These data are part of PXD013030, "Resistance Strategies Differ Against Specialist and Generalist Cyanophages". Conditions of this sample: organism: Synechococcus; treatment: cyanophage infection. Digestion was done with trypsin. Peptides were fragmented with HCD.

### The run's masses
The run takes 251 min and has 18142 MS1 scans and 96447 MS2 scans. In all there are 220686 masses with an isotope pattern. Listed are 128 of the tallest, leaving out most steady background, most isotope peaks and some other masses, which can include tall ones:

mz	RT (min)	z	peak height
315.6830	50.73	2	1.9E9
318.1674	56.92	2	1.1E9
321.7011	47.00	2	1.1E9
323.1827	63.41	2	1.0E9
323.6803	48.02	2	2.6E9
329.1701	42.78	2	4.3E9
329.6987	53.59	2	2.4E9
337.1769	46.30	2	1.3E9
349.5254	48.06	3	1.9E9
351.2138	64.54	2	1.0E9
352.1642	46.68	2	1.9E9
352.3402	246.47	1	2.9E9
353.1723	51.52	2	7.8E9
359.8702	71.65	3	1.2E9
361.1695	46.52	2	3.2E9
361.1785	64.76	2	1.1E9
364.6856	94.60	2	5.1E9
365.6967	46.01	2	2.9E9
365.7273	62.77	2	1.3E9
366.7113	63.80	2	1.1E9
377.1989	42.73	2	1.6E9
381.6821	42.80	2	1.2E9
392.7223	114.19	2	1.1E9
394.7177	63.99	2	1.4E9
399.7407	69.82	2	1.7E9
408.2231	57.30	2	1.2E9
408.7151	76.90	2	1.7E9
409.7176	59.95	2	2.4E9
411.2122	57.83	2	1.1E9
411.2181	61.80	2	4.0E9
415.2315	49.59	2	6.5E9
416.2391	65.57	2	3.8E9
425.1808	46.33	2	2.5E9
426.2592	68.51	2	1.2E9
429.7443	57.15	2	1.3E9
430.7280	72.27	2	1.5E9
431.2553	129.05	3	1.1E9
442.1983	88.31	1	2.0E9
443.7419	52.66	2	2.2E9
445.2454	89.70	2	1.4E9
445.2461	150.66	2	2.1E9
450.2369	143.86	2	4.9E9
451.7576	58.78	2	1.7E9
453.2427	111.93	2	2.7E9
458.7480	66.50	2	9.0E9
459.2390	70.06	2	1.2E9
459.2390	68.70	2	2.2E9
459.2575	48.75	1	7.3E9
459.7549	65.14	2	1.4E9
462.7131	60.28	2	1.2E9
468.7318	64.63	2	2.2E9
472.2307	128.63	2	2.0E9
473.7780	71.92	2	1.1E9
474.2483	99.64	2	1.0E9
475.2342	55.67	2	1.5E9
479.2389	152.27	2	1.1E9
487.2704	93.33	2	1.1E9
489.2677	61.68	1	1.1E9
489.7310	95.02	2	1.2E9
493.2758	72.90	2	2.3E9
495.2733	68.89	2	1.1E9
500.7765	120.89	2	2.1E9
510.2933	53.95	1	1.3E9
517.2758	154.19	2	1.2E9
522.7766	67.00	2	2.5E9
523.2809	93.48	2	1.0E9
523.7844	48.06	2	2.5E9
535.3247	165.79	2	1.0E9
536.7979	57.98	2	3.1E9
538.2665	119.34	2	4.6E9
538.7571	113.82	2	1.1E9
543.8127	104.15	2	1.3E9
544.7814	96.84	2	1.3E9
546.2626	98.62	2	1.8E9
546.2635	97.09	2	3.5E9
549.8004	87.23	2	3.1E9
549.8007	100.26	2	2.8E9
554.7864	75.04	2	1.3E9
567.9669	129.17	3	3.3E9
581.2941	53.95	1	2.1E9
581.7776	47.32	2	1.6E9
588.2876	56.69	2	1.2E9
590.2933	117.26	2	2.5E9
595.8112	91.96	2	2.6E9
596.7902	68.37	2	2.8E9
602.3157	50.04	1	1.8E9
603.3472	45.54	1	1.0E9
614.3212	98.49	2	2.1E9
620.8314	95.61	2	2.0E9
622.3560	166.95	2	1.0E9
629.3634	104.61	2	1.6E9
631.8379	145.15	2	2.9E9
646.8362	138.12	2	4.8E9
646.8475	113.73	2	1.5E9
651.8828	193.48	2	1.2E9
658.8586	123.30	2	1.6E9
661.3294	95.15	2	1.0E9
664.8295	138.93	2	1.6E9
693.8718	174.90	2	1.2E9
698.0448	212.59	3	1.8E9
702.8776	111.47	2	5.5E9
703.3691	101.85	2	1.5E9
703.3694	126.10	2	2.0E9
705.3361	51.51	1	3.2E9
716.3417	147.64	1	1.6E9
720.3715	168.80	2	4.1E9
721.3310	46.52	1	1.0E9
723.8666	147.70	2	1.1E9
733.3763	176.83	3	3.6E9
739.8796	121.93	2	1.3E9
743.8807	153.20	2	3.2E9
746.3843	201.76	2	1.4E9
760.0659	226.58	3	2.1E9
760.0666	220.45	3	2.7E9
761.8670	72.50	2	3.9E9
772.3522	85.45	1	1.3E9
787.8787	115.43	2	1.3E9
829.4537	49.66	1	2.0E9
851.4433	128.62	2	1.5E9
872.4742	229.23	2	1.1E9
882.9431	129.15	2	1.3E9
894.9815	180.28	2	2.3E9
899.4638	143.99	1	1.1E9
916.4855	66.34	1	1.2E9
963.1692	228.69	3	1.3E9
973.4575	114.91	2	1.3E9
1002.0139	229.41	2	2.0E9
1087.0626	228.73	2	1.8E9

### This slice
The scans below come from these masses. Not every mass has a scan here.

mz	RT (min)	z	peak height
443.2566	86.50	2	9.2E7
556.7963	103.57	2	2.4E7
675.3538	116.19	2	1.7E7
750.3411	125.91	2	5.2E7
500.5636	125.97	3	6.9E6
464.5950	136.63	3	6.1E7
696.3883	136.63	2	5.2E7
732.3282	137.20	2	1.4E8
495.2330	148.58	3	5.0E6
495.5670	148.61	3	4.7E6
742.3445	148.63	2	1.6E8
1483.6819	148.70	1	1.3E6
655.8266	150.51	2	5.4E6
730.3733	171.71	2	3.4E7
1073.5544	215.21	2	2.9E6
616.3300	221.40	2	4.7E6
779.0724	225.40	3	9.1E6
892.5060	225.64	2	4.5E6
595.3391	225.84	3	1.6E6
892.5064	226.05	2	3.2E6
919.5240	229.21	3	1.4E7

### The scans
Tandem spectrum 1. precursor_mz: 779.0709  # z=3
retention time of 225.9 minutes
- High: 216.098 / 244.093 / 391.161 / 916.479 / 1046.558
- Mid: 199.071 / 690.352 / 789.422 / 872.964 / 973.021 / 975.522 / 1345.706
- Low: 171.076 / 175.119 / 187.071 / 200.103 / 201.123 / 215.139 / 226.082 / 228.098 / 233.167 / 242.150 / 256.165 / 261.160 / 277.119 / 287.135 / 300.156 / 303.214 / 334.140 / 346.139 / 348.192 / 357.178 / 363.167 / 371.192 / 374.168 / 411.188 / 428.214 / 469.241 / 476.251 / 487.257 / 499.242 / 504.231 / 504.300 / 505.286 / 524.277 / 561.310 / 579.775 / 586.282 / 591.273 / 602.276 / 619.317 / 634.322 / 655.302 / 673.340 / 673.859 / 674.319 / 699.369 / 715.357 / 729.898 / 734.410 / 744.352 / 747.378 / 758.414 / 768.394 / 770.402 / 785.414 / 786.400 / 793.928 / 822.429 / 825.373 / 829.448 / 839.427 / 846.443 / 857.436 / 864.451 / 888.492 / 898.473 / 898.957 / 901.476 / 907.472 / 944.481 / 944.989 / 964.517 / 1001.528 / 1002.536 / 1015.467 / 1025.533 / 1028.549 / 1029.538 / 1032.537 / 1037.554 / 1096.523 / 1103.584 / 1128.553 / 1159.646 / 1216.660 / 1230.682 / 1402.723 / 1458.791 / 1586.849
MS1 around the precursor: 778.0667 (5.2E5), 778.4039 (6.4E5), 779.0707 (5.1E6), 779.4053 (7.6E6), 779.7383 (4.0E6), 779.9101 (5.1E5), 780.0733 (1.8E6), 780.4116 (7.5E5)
Matched peaks: nothing assigned
First choice: not identified

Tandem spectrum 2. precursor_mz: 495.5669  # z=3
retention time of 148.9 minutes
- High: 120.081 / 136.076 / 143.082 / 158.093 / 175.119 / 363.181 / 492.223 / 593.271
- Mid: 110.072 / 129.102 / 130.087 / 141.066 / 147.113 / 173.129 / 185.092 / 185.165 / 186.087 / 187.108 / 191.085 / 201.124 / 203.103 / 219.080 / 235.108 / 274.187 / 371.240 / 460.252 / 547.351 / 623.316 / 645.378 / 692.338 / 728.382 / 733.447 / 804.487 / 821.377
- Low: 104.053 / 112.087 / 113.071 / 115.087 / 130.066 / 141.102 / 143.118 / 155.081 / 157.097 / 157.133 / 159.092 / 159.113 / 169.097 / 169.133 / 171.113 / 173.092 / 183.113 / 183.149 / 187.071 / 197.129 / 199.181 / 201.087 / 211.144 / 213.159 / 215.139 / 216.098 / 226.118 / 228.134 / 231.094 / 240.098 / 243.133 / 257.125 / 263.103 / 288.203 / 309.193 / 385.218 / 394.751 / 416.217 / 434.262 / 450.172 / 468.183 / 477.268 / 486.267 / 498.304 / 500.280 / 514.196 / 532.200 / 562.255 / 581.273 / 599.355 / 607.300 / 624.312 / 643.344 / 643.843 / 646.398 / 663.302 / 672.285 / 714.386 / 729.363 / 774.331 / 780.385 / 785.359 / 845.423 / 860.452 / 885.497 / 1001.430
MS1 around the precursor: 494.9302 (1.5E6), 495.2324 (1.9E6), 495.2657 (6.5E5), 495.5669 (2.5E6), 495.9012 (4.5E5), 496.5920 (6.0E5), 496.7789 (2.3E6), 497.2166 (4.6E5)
Matched peaks: {"175.119": "y1 +R", "363.181": "y3 +GM", "492.223": "y4 +E", "593.271": "y5 +T", "692.338": "y6 +V", "821.377": "y7 +E", "219.080": "b2 +SM", "663.302": "b6", "158.093": "y1-NH3", "774.331": "b7-H2O", "191.085": "a2", "104.053": "imm. M", "112.087": "imm. R-NH3"}
First choice: SMTTELEVTEGMR with an M+1 precursor
Confidence in the match: near certain
Other candidates: none close

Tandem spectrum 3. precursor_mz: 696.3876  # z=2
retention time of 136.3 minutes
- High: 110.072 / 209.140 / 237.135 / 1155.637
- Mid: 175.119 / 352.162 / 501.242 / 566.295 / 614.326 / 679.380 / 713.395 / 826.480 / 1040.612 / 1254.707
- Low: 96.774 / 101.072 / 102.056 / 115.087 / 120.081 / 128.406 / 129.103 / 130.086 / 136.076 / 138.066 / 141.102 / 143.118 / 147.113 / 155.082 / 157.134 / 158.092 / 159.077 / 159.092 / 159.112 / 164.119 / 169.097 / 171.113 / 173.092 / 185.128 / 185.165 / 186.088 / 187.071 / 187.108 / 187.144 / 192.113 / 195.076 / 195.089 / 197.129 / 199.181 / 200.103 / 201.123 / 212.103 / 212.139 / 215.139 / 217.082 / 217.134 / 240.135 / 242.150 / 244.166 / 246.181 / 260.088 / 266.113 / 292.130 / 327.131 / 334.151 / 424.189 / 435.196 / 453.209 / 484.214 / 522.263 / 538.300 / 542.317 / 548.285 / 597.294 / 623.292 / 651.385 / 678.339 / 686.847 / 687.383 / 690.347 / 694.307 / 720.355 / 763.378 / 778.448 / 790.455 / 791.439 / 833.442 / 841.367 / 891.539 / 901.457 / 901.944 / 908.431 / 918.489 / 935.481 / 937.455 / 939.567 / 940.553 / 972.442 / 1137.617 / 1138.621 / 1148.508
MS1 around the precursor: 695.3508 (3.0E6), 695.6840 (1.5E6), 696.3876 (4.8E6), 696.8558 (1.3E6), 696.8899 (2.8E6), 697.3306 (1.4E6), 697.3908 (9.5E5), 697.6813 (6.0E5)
Matched peaks: {"175.119": "y1 +R", "501.242": "y4 +PND", "614.326": "y5 +I", "713.395": "y6 +V", "826.480": "y7 +I", "939.567": "y8 +L", "1040.612": "y9 +T", "1155.637": "y10 +D", "1254.707": "y11 +V", "237.135": "b2 +HV", "352.162": "b3 +D", "453.209": "b4 +T", "566.295": "b5 +L", "679.380": "b6 +I", "778.448": "b7 +V", "891.539": "b8 +I", "158.092": "y1-NH3", "484.214": "y4-NH3", "597.294": "y5-NH3", "1137.617": "y10-H2O", "1138.621": "y10-NH3", "334.151": "b3-H2O", "435.196": "b4-H2O", "548.285": "b5-H2O", "209.140": "a2", "538.300": "a5", "651.385": "a6", "687.383": "p-H2O++", "187.144": "TL-CO internal", "197.129": "TL-H2O internal", "212.103": "PN internal", "215.139": "TL internal", "217.082": "DT internal", "327.131": "PND internal", "110.072": "imm. H"}
First choice: HVDTLIVIPNDR
Confidence in the match: near certain
Other candidates: none close

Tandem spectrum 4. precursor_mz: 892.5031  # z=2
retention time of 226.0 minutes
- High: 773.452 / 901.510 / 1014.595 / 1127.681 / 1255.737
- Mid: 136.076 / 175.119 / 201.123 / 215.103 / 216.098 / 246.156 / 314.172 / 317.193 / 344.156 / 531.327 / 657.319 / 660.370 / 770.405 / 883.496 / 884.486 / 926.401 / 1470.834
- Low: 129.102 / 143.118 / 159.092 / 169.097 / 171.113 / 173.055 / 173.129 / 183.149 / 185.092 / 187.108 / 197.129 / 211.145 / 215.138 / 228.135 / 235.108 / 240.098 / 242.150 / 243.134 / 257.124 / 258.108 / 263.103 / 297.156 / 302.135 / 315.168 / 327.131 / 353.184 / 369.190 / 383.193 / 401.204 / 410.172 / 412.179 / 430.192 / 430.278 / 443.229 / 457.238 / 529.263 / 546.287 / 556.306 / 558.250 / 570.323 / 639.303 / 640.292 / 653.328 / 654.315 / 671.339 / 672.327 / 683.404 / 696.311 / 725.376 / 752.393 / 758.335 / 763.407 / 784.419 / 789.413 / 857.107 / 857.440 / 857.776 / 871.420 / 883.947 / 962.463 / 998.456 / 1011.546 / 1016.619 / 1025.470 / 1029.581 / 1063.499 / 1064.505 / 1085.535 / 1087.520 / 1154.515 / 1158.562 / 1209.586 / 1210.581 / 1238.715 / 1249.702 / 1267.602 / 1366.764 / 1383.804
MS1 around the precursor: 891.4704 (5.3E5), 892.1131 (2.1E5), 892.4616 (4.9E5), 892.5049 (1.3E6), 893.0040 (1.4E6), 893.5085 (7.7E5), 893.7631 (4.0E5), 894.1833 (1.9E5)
Matched peaks: {"175.119": "y1 +R", "246.156": "y2 +A", "317.193": "y3 +A", "430.278": "y4 +L", "531.327": "y5 +T", "660.370": "y6 +E", "773.452": "y7 +L", "901.510": "y8 +Q", "1014.595": "y9 +L", "1127.681": "y10 +L", "1255.737": "y11 +Q", "1383.804": "y12 +Q", "1470.834": "y13 +S", "215.103": "b2 +VD", "314.172": "b3 +V", "401.204": "b4 +S", "529.263": "b5 +Q", "657.319": "b6 +Q", "770.405": "b7 +L", "883.496": "b8 +L", "1011.546": "b9 +Q", "884.486": "y8-NH3", "1238.715": "y11-NH3", "1366.764": "y12-NH3", "683.404": "y12-H2O++", "383.193": "b4-H2O", "640.292": "b6-NH3", "752.393": "b7-H2O", "187.108": "a2", "197.129": "TL-H2O internal", "215.138": "TL internal", "216.098": "SQ internal", "242.150": "QL internal", "243.134": "LE internal", "257.124": "QQ internal", "297.156": "VSQ-H2O internal", "302.135": "DVS internal", "315.168": "VSQ internal", "344.156": "SQQ internal", "430.192": "DVSQ internal", "443.229": "VSQQ internal", "457.238": "SQQL internal"}
First choice: VDVSQQLLQLETLAAR
Confidence in the match: near certain
Other candidates: none close

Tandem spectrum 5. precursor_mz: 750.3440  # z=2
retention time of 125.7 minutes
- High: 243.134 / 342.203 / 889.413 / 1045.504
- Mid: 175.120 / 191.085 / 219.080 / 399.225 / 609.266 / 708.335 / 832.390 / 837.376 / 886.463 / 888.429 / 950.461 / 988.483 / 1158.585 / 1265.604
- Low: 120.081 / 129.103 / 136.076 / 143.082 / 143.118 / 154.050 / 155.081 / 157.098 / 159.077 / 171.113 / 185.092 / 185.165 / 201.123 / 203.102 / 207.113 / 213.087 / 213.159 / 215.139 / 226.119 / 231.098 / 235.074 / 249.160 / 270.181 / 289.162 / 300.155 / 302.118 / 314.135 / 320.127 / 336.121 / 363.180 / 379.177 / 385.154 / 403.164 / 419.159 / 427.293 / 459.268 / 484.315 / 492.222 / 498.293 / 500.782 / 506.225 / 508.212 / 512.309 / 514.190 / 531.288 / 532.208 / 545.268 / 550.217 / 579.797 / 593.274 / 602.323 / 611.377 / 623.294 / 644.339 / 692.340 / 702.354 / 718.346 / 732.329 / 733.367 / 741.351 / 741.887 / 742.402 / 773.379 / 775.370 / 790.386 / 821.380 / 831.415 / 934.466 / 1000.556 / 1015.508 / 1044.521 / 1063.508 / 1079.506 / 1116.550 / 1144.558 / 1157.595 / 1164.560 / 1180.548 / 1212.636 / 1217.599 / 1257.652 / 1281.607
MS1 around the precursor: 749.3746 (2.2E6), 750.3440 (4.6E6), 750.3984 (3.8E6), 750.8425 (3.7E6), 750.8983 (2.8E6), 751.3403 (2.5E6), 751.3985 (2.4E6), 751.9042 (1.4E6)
Matched peaks: {"175.120": "y1 +R", "379.177": "y3 +GM(+15.99)", "508.212": "y4 +E", "609.266": "y5 +T", "708.335": "y6 +V", "837.376": "y7 +E", "950.461": "y8 +L", "1079.506": "y9 +E", "1180.548": "y10 +T", "1281.607": "y11 +T", "219.080": "b2 +SM", "320.127": "b3 +T", "550.217": "b5 +TE", "545.268": "y5-CH4SO", "644.339": "y6-CH4SO", "773.379": "y7-CH4SO", "886.463": "y8-CH4SO", "1015.508": "y9-CH4SO", "1116.550": "y10-CH4SO", "1217.599": "y11-CH4SO", "302.118": "b3-H2O", "403.164": "b4-H2O", "532.208": "b5-H2O", "191.085": "a2"}
First choice: SMTTELEVTEGM(+15.99)R
Confidence in the match: near certain
Other candidates: none close

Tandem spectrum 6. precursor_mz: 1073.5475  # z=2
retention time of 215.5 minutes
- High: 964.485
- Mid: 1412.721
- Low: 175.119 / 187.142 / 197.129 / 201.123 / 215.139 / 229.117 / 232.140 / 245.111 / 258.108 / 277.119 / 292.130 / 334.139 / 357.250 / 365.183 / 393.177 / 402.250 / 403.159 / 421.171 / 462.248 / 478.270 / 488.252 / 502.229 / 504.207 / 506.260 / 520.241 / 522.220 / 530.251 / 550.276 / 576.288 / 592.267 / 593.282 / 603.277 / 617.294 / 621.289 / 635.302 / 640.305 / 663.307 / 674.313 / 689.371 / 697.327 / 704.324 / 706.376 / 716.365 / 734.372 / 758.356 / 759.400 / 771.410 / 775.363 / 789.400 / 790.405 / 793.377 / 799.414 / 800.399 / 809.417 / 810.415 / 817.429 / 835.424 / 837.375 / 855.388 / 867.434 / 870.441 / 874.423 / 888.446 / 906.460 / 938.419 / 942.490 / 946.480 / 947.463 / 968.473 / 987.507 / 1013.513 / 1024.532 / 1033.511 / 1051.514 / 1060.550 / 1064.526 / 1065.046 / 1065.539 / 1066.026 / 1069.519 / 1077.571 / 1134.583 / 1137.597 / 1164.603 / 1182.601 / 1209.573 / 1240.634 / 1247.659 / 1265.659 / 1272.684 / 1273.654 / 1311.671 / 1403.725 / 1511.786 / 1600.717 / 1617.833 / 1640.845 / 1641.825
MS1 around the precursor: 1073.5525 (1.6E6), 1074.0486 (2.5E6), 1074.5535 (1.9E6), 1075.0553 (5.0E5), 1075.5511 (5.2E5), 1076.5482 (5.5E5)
Matched peaks: {"640.305": "y5", "697.327": "y6 +G", "810.415": "y7 +I", "867.434": "y8 +G", "964.485": "y9 +P", "1077.571": "y10 +I", "1240.634": "y11 +Y", "1311.671": "y12 +A", "1412.721": "y13 +T", "1511.786": "y14 +V", "215.139": "b2 +LT", "506.260": "b5 +SGF", "635.302": "b6 +E", "734.372": "b7 +V", "835.424": "b8 +T", "906.460": "b9 +A", "1069.519": "b10 +Y", "1182.601": "b11 +I", "258.108": "y2-H2O", "946.480": "y9-H2O", "947.463": "y9-NH3", "1060.550": "y10-NH3", "197.129": "b2-H2O", "488.252": "b5-H2O", "617.294": "b6-H2O", "716.365": "b7-H2O", "888.446": "b9-H2O", "1051.514": "b10-H2O", "1164.603": "b11-H2O", "870.441": "b17-H2O++", "187.142": "a2", "478.270": "a5", "706.376": "a7", "201.123": "VT internal", "229.117": "EV internal", "277.119": "FE internal", "292.130": "SGF internal", "334.139": "GFE internal", "393.177": "TSGF internal", "421.171": "SGFE internal", "462.248": "PGIGH internal", "576.288": "PGIGHN internal"}
First choice: LTSGFEVTAYIPGIGHNLQE
Confidence in the match: near certain
Other candidates: none close

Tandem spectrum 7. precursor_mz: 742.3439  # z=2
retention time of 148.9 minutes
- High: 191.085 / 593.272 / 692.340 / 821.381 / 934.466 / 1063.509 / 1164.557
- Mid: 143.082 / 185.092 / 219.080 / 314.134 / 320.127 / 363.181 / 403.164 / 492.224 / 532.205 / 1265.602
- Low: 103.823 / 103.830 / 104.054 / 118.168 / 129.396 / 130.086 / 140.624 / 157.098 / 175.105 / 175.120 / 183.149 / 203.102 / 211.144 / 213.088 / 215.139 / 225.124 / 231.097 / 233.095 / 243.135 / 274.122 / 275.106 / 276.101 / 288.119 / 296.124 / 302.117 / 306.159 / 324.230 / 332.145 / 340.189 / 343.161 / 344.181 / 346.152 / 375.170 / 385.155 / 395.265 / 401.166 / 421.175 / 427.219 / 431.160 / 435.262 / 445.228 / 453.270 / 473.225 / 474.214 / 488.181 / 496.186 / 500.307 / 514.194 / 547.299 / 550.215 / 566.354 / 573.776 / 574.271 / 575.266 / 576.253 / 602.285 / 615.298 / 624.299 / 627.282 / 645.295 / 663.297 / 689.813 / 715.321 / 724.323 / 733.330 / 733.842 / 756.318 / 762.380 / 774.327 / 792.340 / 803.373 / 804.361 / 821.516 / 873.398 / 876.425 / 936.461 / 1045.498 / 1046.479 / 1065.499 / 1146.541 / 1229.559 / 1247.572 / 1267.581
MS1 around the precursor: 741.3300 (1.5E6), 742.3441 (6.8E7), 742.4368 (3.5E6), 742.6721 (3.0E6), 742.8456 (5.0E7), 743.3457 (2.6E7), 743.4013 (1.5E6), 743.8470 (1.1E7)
Against scan 5, the neutral mass is about 16.00 Da lighter. Recurring here: that scan's b2, b3, b5 and y1. Moved by the same mass: that scan's y3 to 363.181, y4 to 492.224, y5 to 593.272, y6 to 692.340, y7 to 821.381.
Matched peaks: {"175.120": "y1 +R", "306.159": "y2 +M", "363.181": "y3 +G", "492.224": "y4 +E", "593.272": "y5 +T", "692.340": "y6 +V", "821.381": "y7 +E", "934.466": "y8 +L", "1063.509": "y9 +E", "1164.557": "y10 +T", "1265.602": "y11 +T", "219.080": "b2 +SM", "320.127": "b3 +T", "421.175": "b4 +T", "550.215": "b5 +E", "663.297": "b6 +L", "792.340": "b7 +E", "346.152": "y3-NH3", "474.214": "y4-H2O", "575.266": "y5-H2O", "803.373": "y7-H2O", "804.361": "y7-NH3", "1045.498": "y9-H2O", "1046.479": "y9-NH3", "1146.541": "y10-H2O", "573.776": "y10-H2O++", "574.271": "y10-NH3++", "624.299": "y11-H2O++", "302.117": "b3-H2O", "403.164": "b4-H2O", "532.205": "b5-H2O", "645.295": "b6-H2O", "774.327": "b7-H2O", "873.398": "b8-H2O", "191.085": "a2", "733.330": "p-H2O++", "185.092": "TT-H2O internal", "203.102": "TT internal", "213.088": "TE-H2O internal", "215.139": "EL-CO internal", "225.124": "EL-H2O internal", "231.097": "TE internal", "233.095": "MT internal", "243.135": "EL internal", "288.119": "TEG internal", "314.134": "TTE-H2O internal", "332.145": "TTE internal", "344.181": "TEL internal", "445.228": "TTEL internal", "473.225": "TELE internal", "104.054": "imm. M"}
First choice: SMTTELEVTEGMR
Confidence in the match: near certain
Other candidates: none close

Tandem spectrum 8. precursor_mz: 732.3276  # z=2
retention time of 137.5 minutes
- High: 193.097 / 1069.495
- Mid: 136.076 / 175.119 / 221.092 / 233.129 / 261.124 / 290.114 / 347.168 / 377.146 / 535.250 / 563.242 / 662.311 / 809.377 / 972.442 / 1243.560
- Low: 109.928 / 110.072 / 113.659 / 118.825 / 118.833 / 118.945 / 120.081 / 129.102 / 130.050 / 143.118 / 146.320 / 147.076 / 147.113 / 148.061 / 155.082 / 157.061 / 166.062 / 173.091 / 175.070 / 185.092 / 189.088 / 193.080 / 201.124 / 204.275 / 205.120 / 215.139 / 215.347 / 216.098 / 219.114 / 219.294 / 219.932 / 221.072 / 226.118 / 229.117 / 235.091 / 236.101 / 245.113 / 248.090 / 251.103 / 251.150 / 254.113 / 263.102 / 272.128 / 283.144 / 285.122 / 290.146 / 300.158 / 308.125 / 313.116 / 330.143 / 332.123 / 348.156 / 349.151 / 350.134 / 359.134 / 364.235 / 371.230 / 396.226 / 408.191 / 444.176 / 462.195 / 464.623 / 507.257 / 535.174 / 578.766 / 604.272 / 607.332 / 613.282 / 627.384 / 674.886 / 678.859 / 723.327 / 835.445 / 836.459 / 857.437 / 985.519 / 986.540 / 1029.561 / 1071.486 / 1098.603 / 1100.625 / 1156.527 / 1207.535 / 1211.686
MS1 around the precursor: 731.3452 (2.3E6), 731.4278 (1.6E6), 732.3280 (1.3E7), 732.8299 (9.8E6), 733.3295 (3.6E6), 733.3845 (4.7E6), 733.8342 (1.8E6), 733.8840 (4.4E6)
Matched peaks: nothing assigned
First choice: unknown

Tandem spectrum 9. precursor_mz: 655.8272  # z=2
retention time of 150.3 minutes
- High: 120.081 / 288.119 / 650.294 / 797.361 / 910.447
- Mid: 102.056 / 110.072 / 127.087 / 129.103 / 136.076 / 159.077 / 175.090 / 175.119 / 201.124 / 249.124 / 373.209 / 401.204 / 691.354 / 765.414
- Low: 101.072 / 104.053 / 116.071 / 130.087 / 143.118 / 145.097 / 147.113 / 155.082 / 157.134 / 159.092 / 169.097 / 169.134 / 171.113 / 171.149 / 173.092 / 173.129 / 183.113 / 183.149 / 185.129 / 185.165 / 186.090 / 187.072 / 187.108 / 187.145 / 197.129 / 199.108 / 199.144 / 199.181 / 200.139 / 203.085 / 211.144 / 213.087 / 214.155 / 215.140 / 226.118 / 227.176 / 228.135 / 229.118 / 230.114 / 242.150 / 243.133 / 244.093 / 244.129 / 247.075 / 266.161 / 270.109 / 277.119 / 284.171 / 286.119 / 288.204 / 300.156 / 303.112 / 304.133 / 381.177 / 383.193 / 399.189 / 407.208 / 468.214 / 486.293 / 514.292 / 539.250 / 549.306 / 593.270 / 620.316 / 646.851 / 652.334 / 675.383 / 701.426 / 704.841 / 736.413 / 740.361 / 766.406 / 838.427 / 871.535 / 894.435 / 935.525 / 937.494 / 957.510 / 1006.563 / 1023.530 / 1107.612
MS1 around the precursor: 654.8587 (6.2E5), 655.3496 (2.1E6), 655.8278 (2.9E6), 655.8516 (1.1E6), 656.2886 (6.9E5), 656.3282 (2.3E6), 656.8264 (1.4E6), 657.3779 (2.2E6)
Matched peaks: {"175.119": "y1 +R", "407.208": "y3 +TM", "593.270": "y5 +GE", "650.294": "y6 +G", "797.361": "y7 +F", "399.189": "y7++", "910.447": "y8 +I", "1023.530": "y9 +I", "159.077": "b2 +TG", "288.119": "b3 +E", "401.204": "b4 +I", "514.292": "b5 +I", "270.109": "b3-H2O", "383.193": "b4-H2O", "373.209": "a4", "486.293": "a5", "187.072": "GE internal", "199.181": "II-CO internal", "215.140": "EI-CO internal", "227.176": "II internal", "243.133": "EI internal", "244.093": "GGE internal", "300.156": "GEI internal", "102.056": "imm. E", "104.053": "imm. M", "120.081": "imm. F"}
First choice: TGEIIFGGETMR
Confidence in the match: near certain
Other candidates: none close

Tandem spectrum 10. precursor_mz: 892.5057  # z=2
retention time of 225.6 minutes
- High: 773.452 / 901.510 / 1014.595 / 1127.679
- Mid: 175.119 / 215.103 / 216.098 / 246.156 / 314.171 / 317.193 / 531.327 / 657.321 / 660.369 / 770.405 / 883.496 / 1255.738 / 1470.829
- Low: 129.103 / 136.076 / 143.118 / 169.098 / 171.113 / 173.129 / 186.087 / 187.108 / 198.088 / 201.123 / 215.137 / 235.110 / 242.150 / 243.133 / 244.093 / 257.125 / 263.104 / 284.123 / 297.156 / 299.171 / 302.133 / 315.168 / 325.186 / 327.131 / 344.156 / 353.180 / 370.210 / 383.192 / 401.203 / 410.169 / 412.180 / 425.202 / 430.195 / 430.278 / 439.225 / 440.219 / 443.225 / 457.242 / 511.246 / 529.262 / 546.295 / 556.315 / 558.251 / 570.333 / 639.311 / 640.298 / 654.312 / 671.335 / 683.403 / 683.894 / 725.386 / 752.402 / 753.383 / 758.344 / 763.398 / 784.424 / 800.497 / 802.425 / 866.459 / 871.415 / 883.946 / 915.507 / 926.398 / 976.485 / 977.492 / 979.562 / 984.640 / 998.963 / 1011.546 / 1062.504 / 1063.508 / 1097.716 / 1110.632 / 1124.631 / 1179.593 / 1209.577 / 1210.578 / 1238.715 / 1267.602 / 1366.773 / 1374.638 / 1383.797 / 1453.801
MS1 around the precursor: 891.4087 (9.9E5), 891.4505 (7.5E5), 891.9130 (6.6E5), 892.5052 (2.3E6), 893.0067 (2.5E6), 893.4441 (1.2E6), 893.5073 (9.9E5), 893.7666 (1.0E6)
The same precursor as scan 4 and at about the same time. Shared peaks include that scan's y6, y7, y8, y9, y10, y11, y12 and y13.
Matched peaks: {"175.119": "y1 +R", "246.156": "y2 +A", "317.193": "y3 +A", "430.278": "y4 +L", "531.327": "y5 +T", "660.369": "y6 +E", "773.452": "y7 +L", "901.510": "y8 +Q", "1014.595": "y9 +L", "1127.679": "y10 +L", "1255.738": "y11 +Q", "1383.797": "y12 +Q", "1470.829": "y13 +S", "215.103": "b2 +VD", "314.171": "b3 +V", "401.203": "b4 +S", "529.262": "b5 +Q", "657.321": "b6 +Q", "770.405": "b7 +L", "883.496": "b8 +L", "1011.546": "b9 +Q", "1124.631": "b10 +L", "1238.715": "y11-NH3", "1366.773": "y12-NH3", "683.403": "y12-H2O++", "683.894": "y12-NH3++", "1453.801": "y13-NH3", "383.192": "b4-H2O", "639.311": "b6-H2O", "640.298": "b6-NH3", "753.383": "b7-NH3", "866.459": "b8-NH3", "187.108": "a2", "198.088": "SQ-H2O internal", "216.098": "SQ internal", "242.150": "QL internal", "243.133": "LE internal", "257.125": "QQ internal", "284.123": "DVS-H2O internal", "297.156": "VSQ-H2O internal", "302.133": "DVS internal", "315.168": "VSQ internal", "344.156": "SQQ internal", "370.210": "QQL internal", "430.195": "DVSQ internal", "443.225": "VSQQ internal", "457.242": "SQQL internal"}
First choice: VDVSQQLLQLETLAAR
Confidence in the match: near certain
Other candidates: none close

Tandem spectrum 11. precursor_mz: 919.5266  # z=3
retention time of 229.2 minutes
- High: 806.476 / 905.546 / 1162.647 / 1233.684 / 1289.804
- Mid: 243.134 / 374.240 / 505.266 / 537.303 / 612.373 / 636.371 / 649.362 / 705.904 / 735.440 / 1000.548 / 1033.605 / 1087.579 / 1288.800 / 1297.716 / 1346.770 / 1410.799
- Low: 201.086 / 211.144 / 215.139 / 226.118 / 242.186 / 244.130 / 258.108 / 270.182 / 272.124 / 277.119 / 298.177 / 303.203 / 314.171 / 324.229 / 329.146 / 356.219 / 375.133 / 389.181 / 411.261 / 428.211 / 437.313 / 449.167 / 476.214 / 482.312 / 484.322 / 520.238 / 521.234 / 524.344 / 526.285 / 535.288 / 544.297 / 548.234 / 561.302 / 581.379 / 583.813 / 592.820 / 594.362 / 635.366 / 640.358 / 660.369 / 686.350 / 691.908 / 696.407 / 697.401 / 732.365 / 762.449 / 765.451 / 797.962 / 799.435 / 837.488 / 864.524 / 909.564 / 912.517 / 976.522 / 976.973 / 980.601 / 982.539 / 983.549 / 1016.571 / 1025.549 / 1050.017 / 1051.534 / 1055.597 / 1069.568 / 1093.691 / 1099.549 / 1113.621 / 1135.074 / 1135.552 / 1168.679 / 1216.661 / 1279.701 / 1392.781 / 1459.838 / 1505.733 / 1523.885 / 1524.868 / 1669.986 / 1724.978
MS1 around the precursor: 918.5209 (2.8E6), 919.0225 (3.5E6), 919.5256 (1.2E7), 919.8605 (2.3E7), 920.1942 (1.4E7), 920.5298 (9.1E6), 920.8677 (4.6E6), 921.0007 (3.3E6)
Matched peaks: {"303.203": "y3 +GVK", "374.240": "y4 +A", "537.303": "y5 +Y", "636.371": "y6 +V", "735.440": "y7 +V", "806.476": "y8 +A", "905.546": "y9 +V", "1033.605": "y10 +Q", "1162.647": "y11 +E", "1233.684": "y12 +A", "1346.770": "y13 +L", "1669.986": "y16 +PLI", "1016.571": "y19++ +QFS", "243.134": "b2 +EL", "356.219": "b3 +L", "612.373": "b5 +KQ", "1000.548": "b8 +P(+15.99)QF", "1087.579": "b9 +S", "544.297": "b9++", "592.820": "b10++ +P", "1297.716": "b11 +L", "649.362": "b11++", "1410.799": "b12 +I", "705.904": "b12++", "1523.885": "b13 +L", "762.449": "b13++", "797.962": "b14++ +A", "1216.661": "y12-NH3", "594.362": "b5-H2O", "298.177": "b5-NH3++", "982.539": "b8-H2O", "1069.568": "b9-H2O", "535.288": "b9-H2O++", "583.813": "b10-H2O++", "1279.701": "b11-H2O", "640.358": "b11-H2O++", "1392.781": "b12-H2O", "215.139": "a2", "201.086": "AE internal", "211.144": "PL internal", "242.186": "LK internal", "258.108": "EQ internal", "270.182": "VAV internal", "314.171": "LAE internal", "324.229": "PLI internal", "329.146": "AEQ internal", "389.181": "P(+15.99)QF internal", "411.261": "SPLI internal", "428.211": "AEQV internal", "437.313": "PLIL internal", "476.214": "P(+15.99)QFS internal", "686.350": "P(+15.99)QFSPL internal"}
First choice: ELLKQP(+15.99)QFSPLILAEQVAVVYAGVK
Confidence in the match: toss-up
Other candidates: none close

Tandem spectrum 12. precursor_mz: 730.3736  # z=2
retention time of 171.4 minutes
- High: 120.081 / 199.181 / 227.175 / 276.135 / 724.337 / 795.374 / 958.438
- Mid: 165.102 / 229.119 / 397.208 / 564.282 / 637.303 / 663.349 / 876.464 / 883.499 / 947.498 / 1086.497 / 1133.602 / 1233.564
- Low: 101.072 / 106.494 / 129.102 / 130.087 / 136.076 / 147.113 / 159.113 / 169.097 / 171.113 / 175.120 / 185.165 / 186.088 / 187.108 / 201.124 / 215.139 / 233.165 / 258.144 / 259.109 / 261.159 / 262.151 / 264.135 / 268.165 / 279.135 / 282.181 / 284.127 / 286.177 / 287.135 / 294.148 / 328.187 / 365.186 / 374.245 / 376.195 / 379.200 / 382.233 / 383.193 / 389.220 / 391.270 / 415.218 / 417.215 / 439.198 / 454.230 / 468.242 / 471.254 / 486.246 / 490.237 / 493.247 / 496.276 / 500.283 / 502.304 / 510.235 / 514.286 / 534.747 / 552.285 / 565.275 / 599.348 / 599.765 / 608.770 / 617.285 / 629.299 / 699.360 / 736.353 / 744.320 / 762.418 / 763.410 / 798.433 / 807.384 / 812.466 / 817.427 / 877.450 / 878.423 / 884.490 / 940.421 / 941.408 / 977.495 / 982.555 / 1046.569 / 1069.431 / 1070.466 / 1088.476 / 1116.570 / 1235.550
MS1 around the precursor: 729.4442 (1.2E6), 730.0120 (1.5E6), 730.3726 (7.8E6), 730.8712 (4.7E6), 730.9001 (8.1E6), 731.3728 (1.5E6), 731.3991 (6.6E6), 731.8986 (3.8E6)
Matched peaks: {"175.120": "y1 +R", "262.151": "y2 +S", "376.195": "y3 +N", "490.237": "y4 +N", "637.303": "y5 +F", "724.337": "y6 +S", "795.374": "y7 +A", "958.438": "y8 +Y", "1086.497": "y9 +Q", "1233.564": "y10 +F", "617.285": "y10++", "227.175": "b2 +LI", "374.245": "b3 +F", "502.304": "b4 +Q", "940.421": "y8-H2O", "941.408": "y8-NH3", "534.747": "y9-H2O++", "608.770": "y10-NH3++", "199.181": "a2", "233.165": "IF-CO internal", "261.159": "IF internal", "276.135": "FQ internal", "389.220": "IFQ internal", "439.198": "FQY internal", "510.235": "FQYA internal", "552.285": "IFQY internal", "101.072": "imm. Q", "120.081": "imm. F", "136.076": "imm. Y"}
First choice: LIFQYASFNNSR
Confidence in the match: near certain
Other candidates: none close
Looks chimeric with: LDVSVANVVAQAM(+15.99)K, charge 2, m/z 730.89; its peaks: y1 147.113, b2 229.119, y2 294.148, b3 328.187, y3 365.186, b4 415.218, y4 493.247, b5 514.286, y5 564.282, y6 663.349, y7 762.418, b8 798.433, y8 876.464, y9 947.498, y10 1046.569, y11 1133.602

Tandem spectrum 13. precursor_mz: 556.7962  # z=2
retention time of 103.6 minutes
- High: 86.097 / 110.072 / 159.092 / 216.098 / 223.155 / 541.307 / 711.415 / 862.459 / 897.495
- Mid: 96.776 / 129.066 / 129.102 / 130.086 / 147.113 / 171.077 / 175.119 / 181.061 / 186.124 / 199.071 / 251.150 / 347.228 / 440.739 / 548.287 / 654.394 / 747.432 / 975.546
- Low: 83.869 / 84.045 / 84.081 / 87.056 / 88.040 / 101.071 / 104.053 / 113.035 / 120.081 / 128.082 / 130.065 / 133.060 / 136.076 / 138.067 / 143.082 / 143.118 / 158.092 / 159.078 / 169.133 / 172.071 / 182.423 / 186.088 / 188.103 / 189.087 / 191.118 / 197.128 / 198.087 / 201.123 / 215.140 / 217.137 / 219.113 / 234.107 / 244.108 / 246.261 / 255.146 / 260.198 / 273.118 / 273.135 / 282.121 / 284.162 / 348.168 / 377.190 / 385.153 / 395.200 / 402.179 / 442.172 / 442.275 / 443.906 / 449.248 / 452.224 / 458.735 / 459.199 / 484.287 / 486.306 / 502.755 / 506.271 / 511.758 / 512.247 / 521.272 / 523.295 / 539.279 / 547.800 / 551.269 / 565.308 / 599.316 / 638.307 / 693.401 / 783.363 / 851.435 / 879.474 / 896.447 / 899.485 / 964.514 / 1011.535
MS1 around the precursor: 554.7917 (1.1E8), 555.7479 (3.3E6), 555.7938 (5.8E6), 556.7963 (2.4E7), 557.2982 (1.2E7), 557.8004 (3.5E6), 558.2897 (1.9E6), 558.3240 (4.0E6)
Matched peaks: {"147.113": "y1 +K", "260.198": "y2 +L", "347.228": "y3 +S", "484.287": "y4 +H", "541.307": "y5 +G", "654.394": "y6 +I", "711.415": "y7 +G", "897.495": "y8 +W", "449.248": "y8++", "1011.535": "y9 +N", "506.271": "y9++", "216.098": "b2 +TN", "402.179": "b3 +W", "459.199": "b4 +G", "129.102": "y1-H2O", "130.086": "y1-NH3", "523.295": "y5-H2O", "693.401": "y7-H2O", "440.739": "y8-NH3++", "198.087": "b2-H2O", "199.071": "b2-NH3", "385.153": "b3-NH3", "442.172": "b4-NH3", "188.103": "a2", "548.287": "p-NH3++", "201.123": "SL internal", "244.108": "WG internal", "282.121": "GHS internal", "84.081": "imm. K-NH3", "86.097": "imm. L/I", "87.056": "imm. N", "110.072": "imm. H", "159.092": "imm. W"}
First choice: TNWGIGHSLK
Confidence in the match: toss-up
Other candidates: TNWGIGHSIK [toss-up]

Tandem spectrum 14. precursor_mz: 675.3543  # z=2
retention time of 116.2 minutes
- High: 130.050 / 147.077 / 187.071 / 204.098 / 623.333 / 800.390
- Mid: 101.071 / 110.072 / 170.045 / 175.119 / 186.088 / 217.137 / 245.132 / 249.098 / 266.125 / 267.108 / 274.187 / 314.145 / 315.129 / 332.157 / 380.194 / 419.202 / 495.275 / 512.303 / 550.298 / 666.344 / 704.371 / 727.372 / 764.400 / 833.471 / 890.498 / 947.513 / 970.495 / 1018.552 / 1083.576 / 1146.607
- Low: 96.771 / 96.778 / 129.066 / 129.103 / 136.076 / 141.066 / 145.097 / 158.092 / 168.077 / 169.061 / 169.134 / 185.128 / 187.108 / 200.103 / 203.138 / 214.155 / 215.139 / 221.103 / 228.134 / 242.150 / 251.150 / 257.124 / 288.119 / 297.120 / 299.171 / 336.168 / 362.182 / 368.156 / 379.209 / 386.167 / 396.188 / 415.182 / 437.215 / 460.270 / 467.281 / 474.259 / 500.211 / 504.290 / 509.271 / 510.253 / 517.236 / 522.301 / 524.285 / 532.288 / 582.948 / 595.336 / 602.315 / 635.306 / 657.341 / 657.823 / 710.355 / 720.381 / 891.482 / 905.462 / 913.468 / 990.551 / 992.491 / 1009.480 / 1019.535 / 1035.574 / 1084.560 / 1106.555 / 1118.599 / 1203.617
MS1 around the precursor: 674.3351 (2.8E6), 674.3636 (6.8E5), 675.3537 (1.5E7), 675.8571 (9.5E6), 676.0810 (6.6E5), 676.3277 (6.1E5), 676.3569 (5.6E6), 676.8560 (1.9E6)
Matched peaks: {"147.077": "y1 +Q", "204.098": "y2 +G", "332.157": "y3 +Q", "517.236": "y6 +GGA", "727.372": "y8 +PL", "992.491": "y10 +HQ", "245.132": "b2 +IM", "495.275": "b4 +IH", "623.333": "b5 +Q", "720.381": "b6 +P", "833.471": "b7 +L", "890.498": "b8 +G", "947.513": "b9 +G", "474.259": "b9++", "1018.552": "b10 +A", "1146.607": "b11 +Q", "602.315": "b12++ +G", "129.066": "y1-H2O", "130.050": "y1-NH3", "186.088": "y2-H2O", "187.071": "y2-NH3", "314.145": "y3-H2O", "315.129": "y3-NH3", "386.167": "y4-NH3", "500.211": "y6-NH3", "217.137": "a2", "467.281": "a4", "595.336": "a5", "990.551": "a10", "666.344": "p-H2O++", "200.103": "AQ internal", "228.134": "LGG internal", "251.150": "IH internal", "257.124": "GAQ internal", "266.125": "HQ internal", "299.171": "LGGA internal", "379.209": "IHQ internal", "510.253": "MIHQ internal", "524.285": "PLGGAQ internal", "101.071": "imm. Q", "110.072": "imm. H"}
First choice: IMIHQPLGGAQGQ
Confidence in the match: near certain
Other candidates: none close

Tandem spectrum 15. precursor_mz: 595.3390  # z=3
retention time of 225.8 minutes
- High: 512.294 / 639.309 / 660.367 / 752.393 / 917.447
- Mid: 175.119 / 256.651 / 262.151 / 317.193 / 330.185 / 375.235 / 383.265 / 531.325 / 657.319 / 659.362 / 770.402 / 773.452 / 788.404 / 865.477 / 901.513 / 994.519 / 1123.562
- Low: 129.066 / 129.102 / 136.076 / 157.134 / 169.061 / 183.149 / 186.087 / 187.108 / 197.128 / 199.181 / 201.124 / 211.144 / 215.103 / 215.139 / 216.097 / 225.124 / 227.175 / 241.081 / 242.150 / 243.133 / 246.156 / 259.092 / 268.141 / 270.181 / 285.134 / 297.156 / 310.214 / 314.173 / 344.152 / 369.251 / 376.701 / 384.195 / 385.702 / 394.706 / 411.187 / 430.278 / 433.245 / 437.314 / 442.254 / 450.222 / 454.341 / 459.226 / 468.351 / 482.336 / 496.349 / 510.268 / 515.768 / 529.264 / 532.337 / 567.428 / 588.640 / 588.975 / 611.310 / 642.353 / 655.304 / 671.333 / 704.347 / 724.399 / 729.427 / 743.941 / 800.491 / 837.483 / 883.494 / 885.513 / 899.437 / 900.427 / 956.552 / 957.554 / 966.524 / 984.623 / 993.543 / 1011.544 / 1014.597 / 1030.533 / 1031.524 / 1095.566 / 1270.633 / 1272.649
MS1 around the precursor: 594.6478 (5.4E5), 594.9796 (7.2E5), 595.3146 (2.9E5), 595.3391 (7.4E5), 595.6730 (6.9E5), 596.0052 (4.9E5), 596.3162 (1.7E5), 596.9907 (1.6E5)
Same neutral mass as scan 10, in a different charge state and at about the same time. Recurring here: that scan's y2, y3, y4, y5, y6, y7, y8 and y9.
Matched peaks: {"175.119": "y1 +R", "246.156": "y2 +A", "317.193": "y3 +A", "430.278": "y4 +L", "531.325": "y5 +T", "660.367": "y6 +E", "773.452": "y7 +L", "901.513": "y8 +Q", "1014.597": "y9 +L", "215.103": "b2 +VD", "314.173": "b3 +V", "529.264": "b5 +SQ", "657.319": "b6 +Q", "770.402": "b7 +L", "883.494": "b8 +L", "1011.544": "b9 +Q", "642.353": "y6-H2O", "442.254": "y8-H2O++", "639.309": "b6-H2O", "752.393": "b7-H2O", "865.477": "b8-H2O", "993.543": "b9-H2O", "994.519": "b9-NH3", "187.108": "a2", "197.128": "TL-H2O internal", "199.181": "LL-CO internal", "215.139": "TL internal", "216.097": "SQ internal", "225.124": "LE-H2O internal", "227.175": "LL internal", "242.150": "QL internal", "243.133": "LE internal"}
First choice: VDVSQQLLQLETLAAR
Confidence in the match: near certain
Other candidates: none close

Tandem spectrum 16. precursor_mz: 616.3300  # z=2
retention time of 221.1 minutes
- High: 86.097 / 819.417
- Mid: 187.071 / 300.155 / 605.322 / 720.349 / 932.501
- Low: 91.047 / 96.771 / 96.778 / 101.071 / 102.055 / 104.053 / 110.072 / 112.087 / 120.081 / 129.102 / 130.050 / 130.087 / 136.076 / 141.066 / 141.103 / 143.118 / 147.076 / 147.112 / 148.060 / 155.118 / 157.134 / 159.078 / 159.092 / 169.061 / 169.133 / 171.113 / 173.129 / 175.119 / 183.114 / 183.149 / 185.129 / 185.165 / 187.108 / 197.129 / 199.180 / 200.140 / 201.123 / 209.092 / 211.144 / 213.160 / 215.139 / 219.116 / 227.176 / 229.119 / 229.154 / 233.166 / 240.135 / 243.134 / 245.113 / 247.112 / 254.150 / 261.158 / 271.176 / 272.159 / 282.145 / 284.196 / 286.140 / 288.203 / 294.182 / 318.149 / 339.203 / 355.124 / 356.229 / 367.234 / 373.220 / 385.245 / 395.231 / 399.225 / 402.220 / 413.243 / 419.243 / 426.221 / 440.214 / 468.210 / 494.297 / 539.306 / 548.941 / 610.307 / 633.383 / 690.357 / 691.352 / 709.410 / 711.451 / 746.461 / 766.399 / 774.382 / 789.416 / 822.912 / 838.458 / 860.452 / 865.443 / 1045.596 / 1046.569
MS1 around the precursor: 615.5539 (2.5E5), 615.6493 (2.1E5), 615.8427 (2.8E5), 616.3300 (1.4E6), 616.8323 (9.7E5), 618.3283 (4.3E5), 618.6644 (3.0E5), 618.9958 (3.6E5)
Matched peaks: {"175.119": "y1 +R", "288.203": "y2 +L", "419.243": "y3 +M", "605.322": "y4 +W", "720.349": "y5 +D", "819.417": "y6 +V", "932.501": "y7 +I", "187.071": "b2 +EG", "300.155": "b3 +L", "413.243": "b4 +I", "271.176": "y2-NH3", "402.220": "y3-NH3", "169.061": "b2-H2O", "282.145": "b3-H2O", "395.231": "b4-H2O", "494.297": "b5-H2O", "102.055": "a1", "159.078": "a2", "272.159": "a3", "385.245": "a4", "143.118": "GL-CO internal", "171.113": "GL internal", "185.165": "IV-CO internal", "199.180": "LI-CO internal", "213.160": "IV internal", "227.176": "LI internal", "284.196": "GLI internal", "86.097": "imm. L/I", "104.053": "imm. M", "112.087": "imm. R-NH3", "159.092": "imm. W"}
First choice: EGLIVDWMLR
Confidence in the match: near certain
Other candidates: none close

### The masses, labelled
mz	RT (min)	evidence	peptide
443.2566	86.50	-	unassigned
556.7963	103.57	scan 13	TNWGIGHSLK (I or L uncertain)
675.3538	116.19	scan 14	IMIHQPLGGAQGQ
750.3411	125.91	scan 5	SMTTELEVTEGM(+15.99)R
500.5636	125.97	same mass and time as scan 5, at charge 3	SMTTELEVTEGM(+15.99)R
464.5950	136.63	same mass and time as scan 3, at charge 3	HVDTLIVIPNDR
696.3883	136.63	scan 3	HVDTLIVIPNDR
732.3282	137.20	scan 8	unassigned
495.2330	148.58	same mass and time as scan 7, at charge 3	SMTTELEVTEGMR
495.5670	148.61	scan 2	SMTTELEVTEGMR with an M+1 precursor
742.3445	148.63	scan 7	SMTTELEVTEGMR
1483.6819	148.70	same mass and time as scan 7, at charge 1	SMTTELEVTEGMR
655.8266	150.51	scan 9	TGEIIFGGETMR
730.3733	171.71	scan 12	LIFQYASFNNSR
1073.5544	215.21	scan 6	LTSGFEVTAYIPGIGHNLQE
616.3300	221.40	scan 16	EGLIVDWMLR
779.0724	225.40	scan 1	unassigned
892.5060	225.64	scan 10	VDVSQQLLQLETLAAR
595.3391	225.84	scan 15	VDVSQQLLQLETLAAR
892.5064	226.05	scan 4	VDVSQQLLQLETLAAR
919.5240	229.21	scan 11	ELLKQP(+15.99)QFSPLILAEQVAVVYAGVK (only a guess)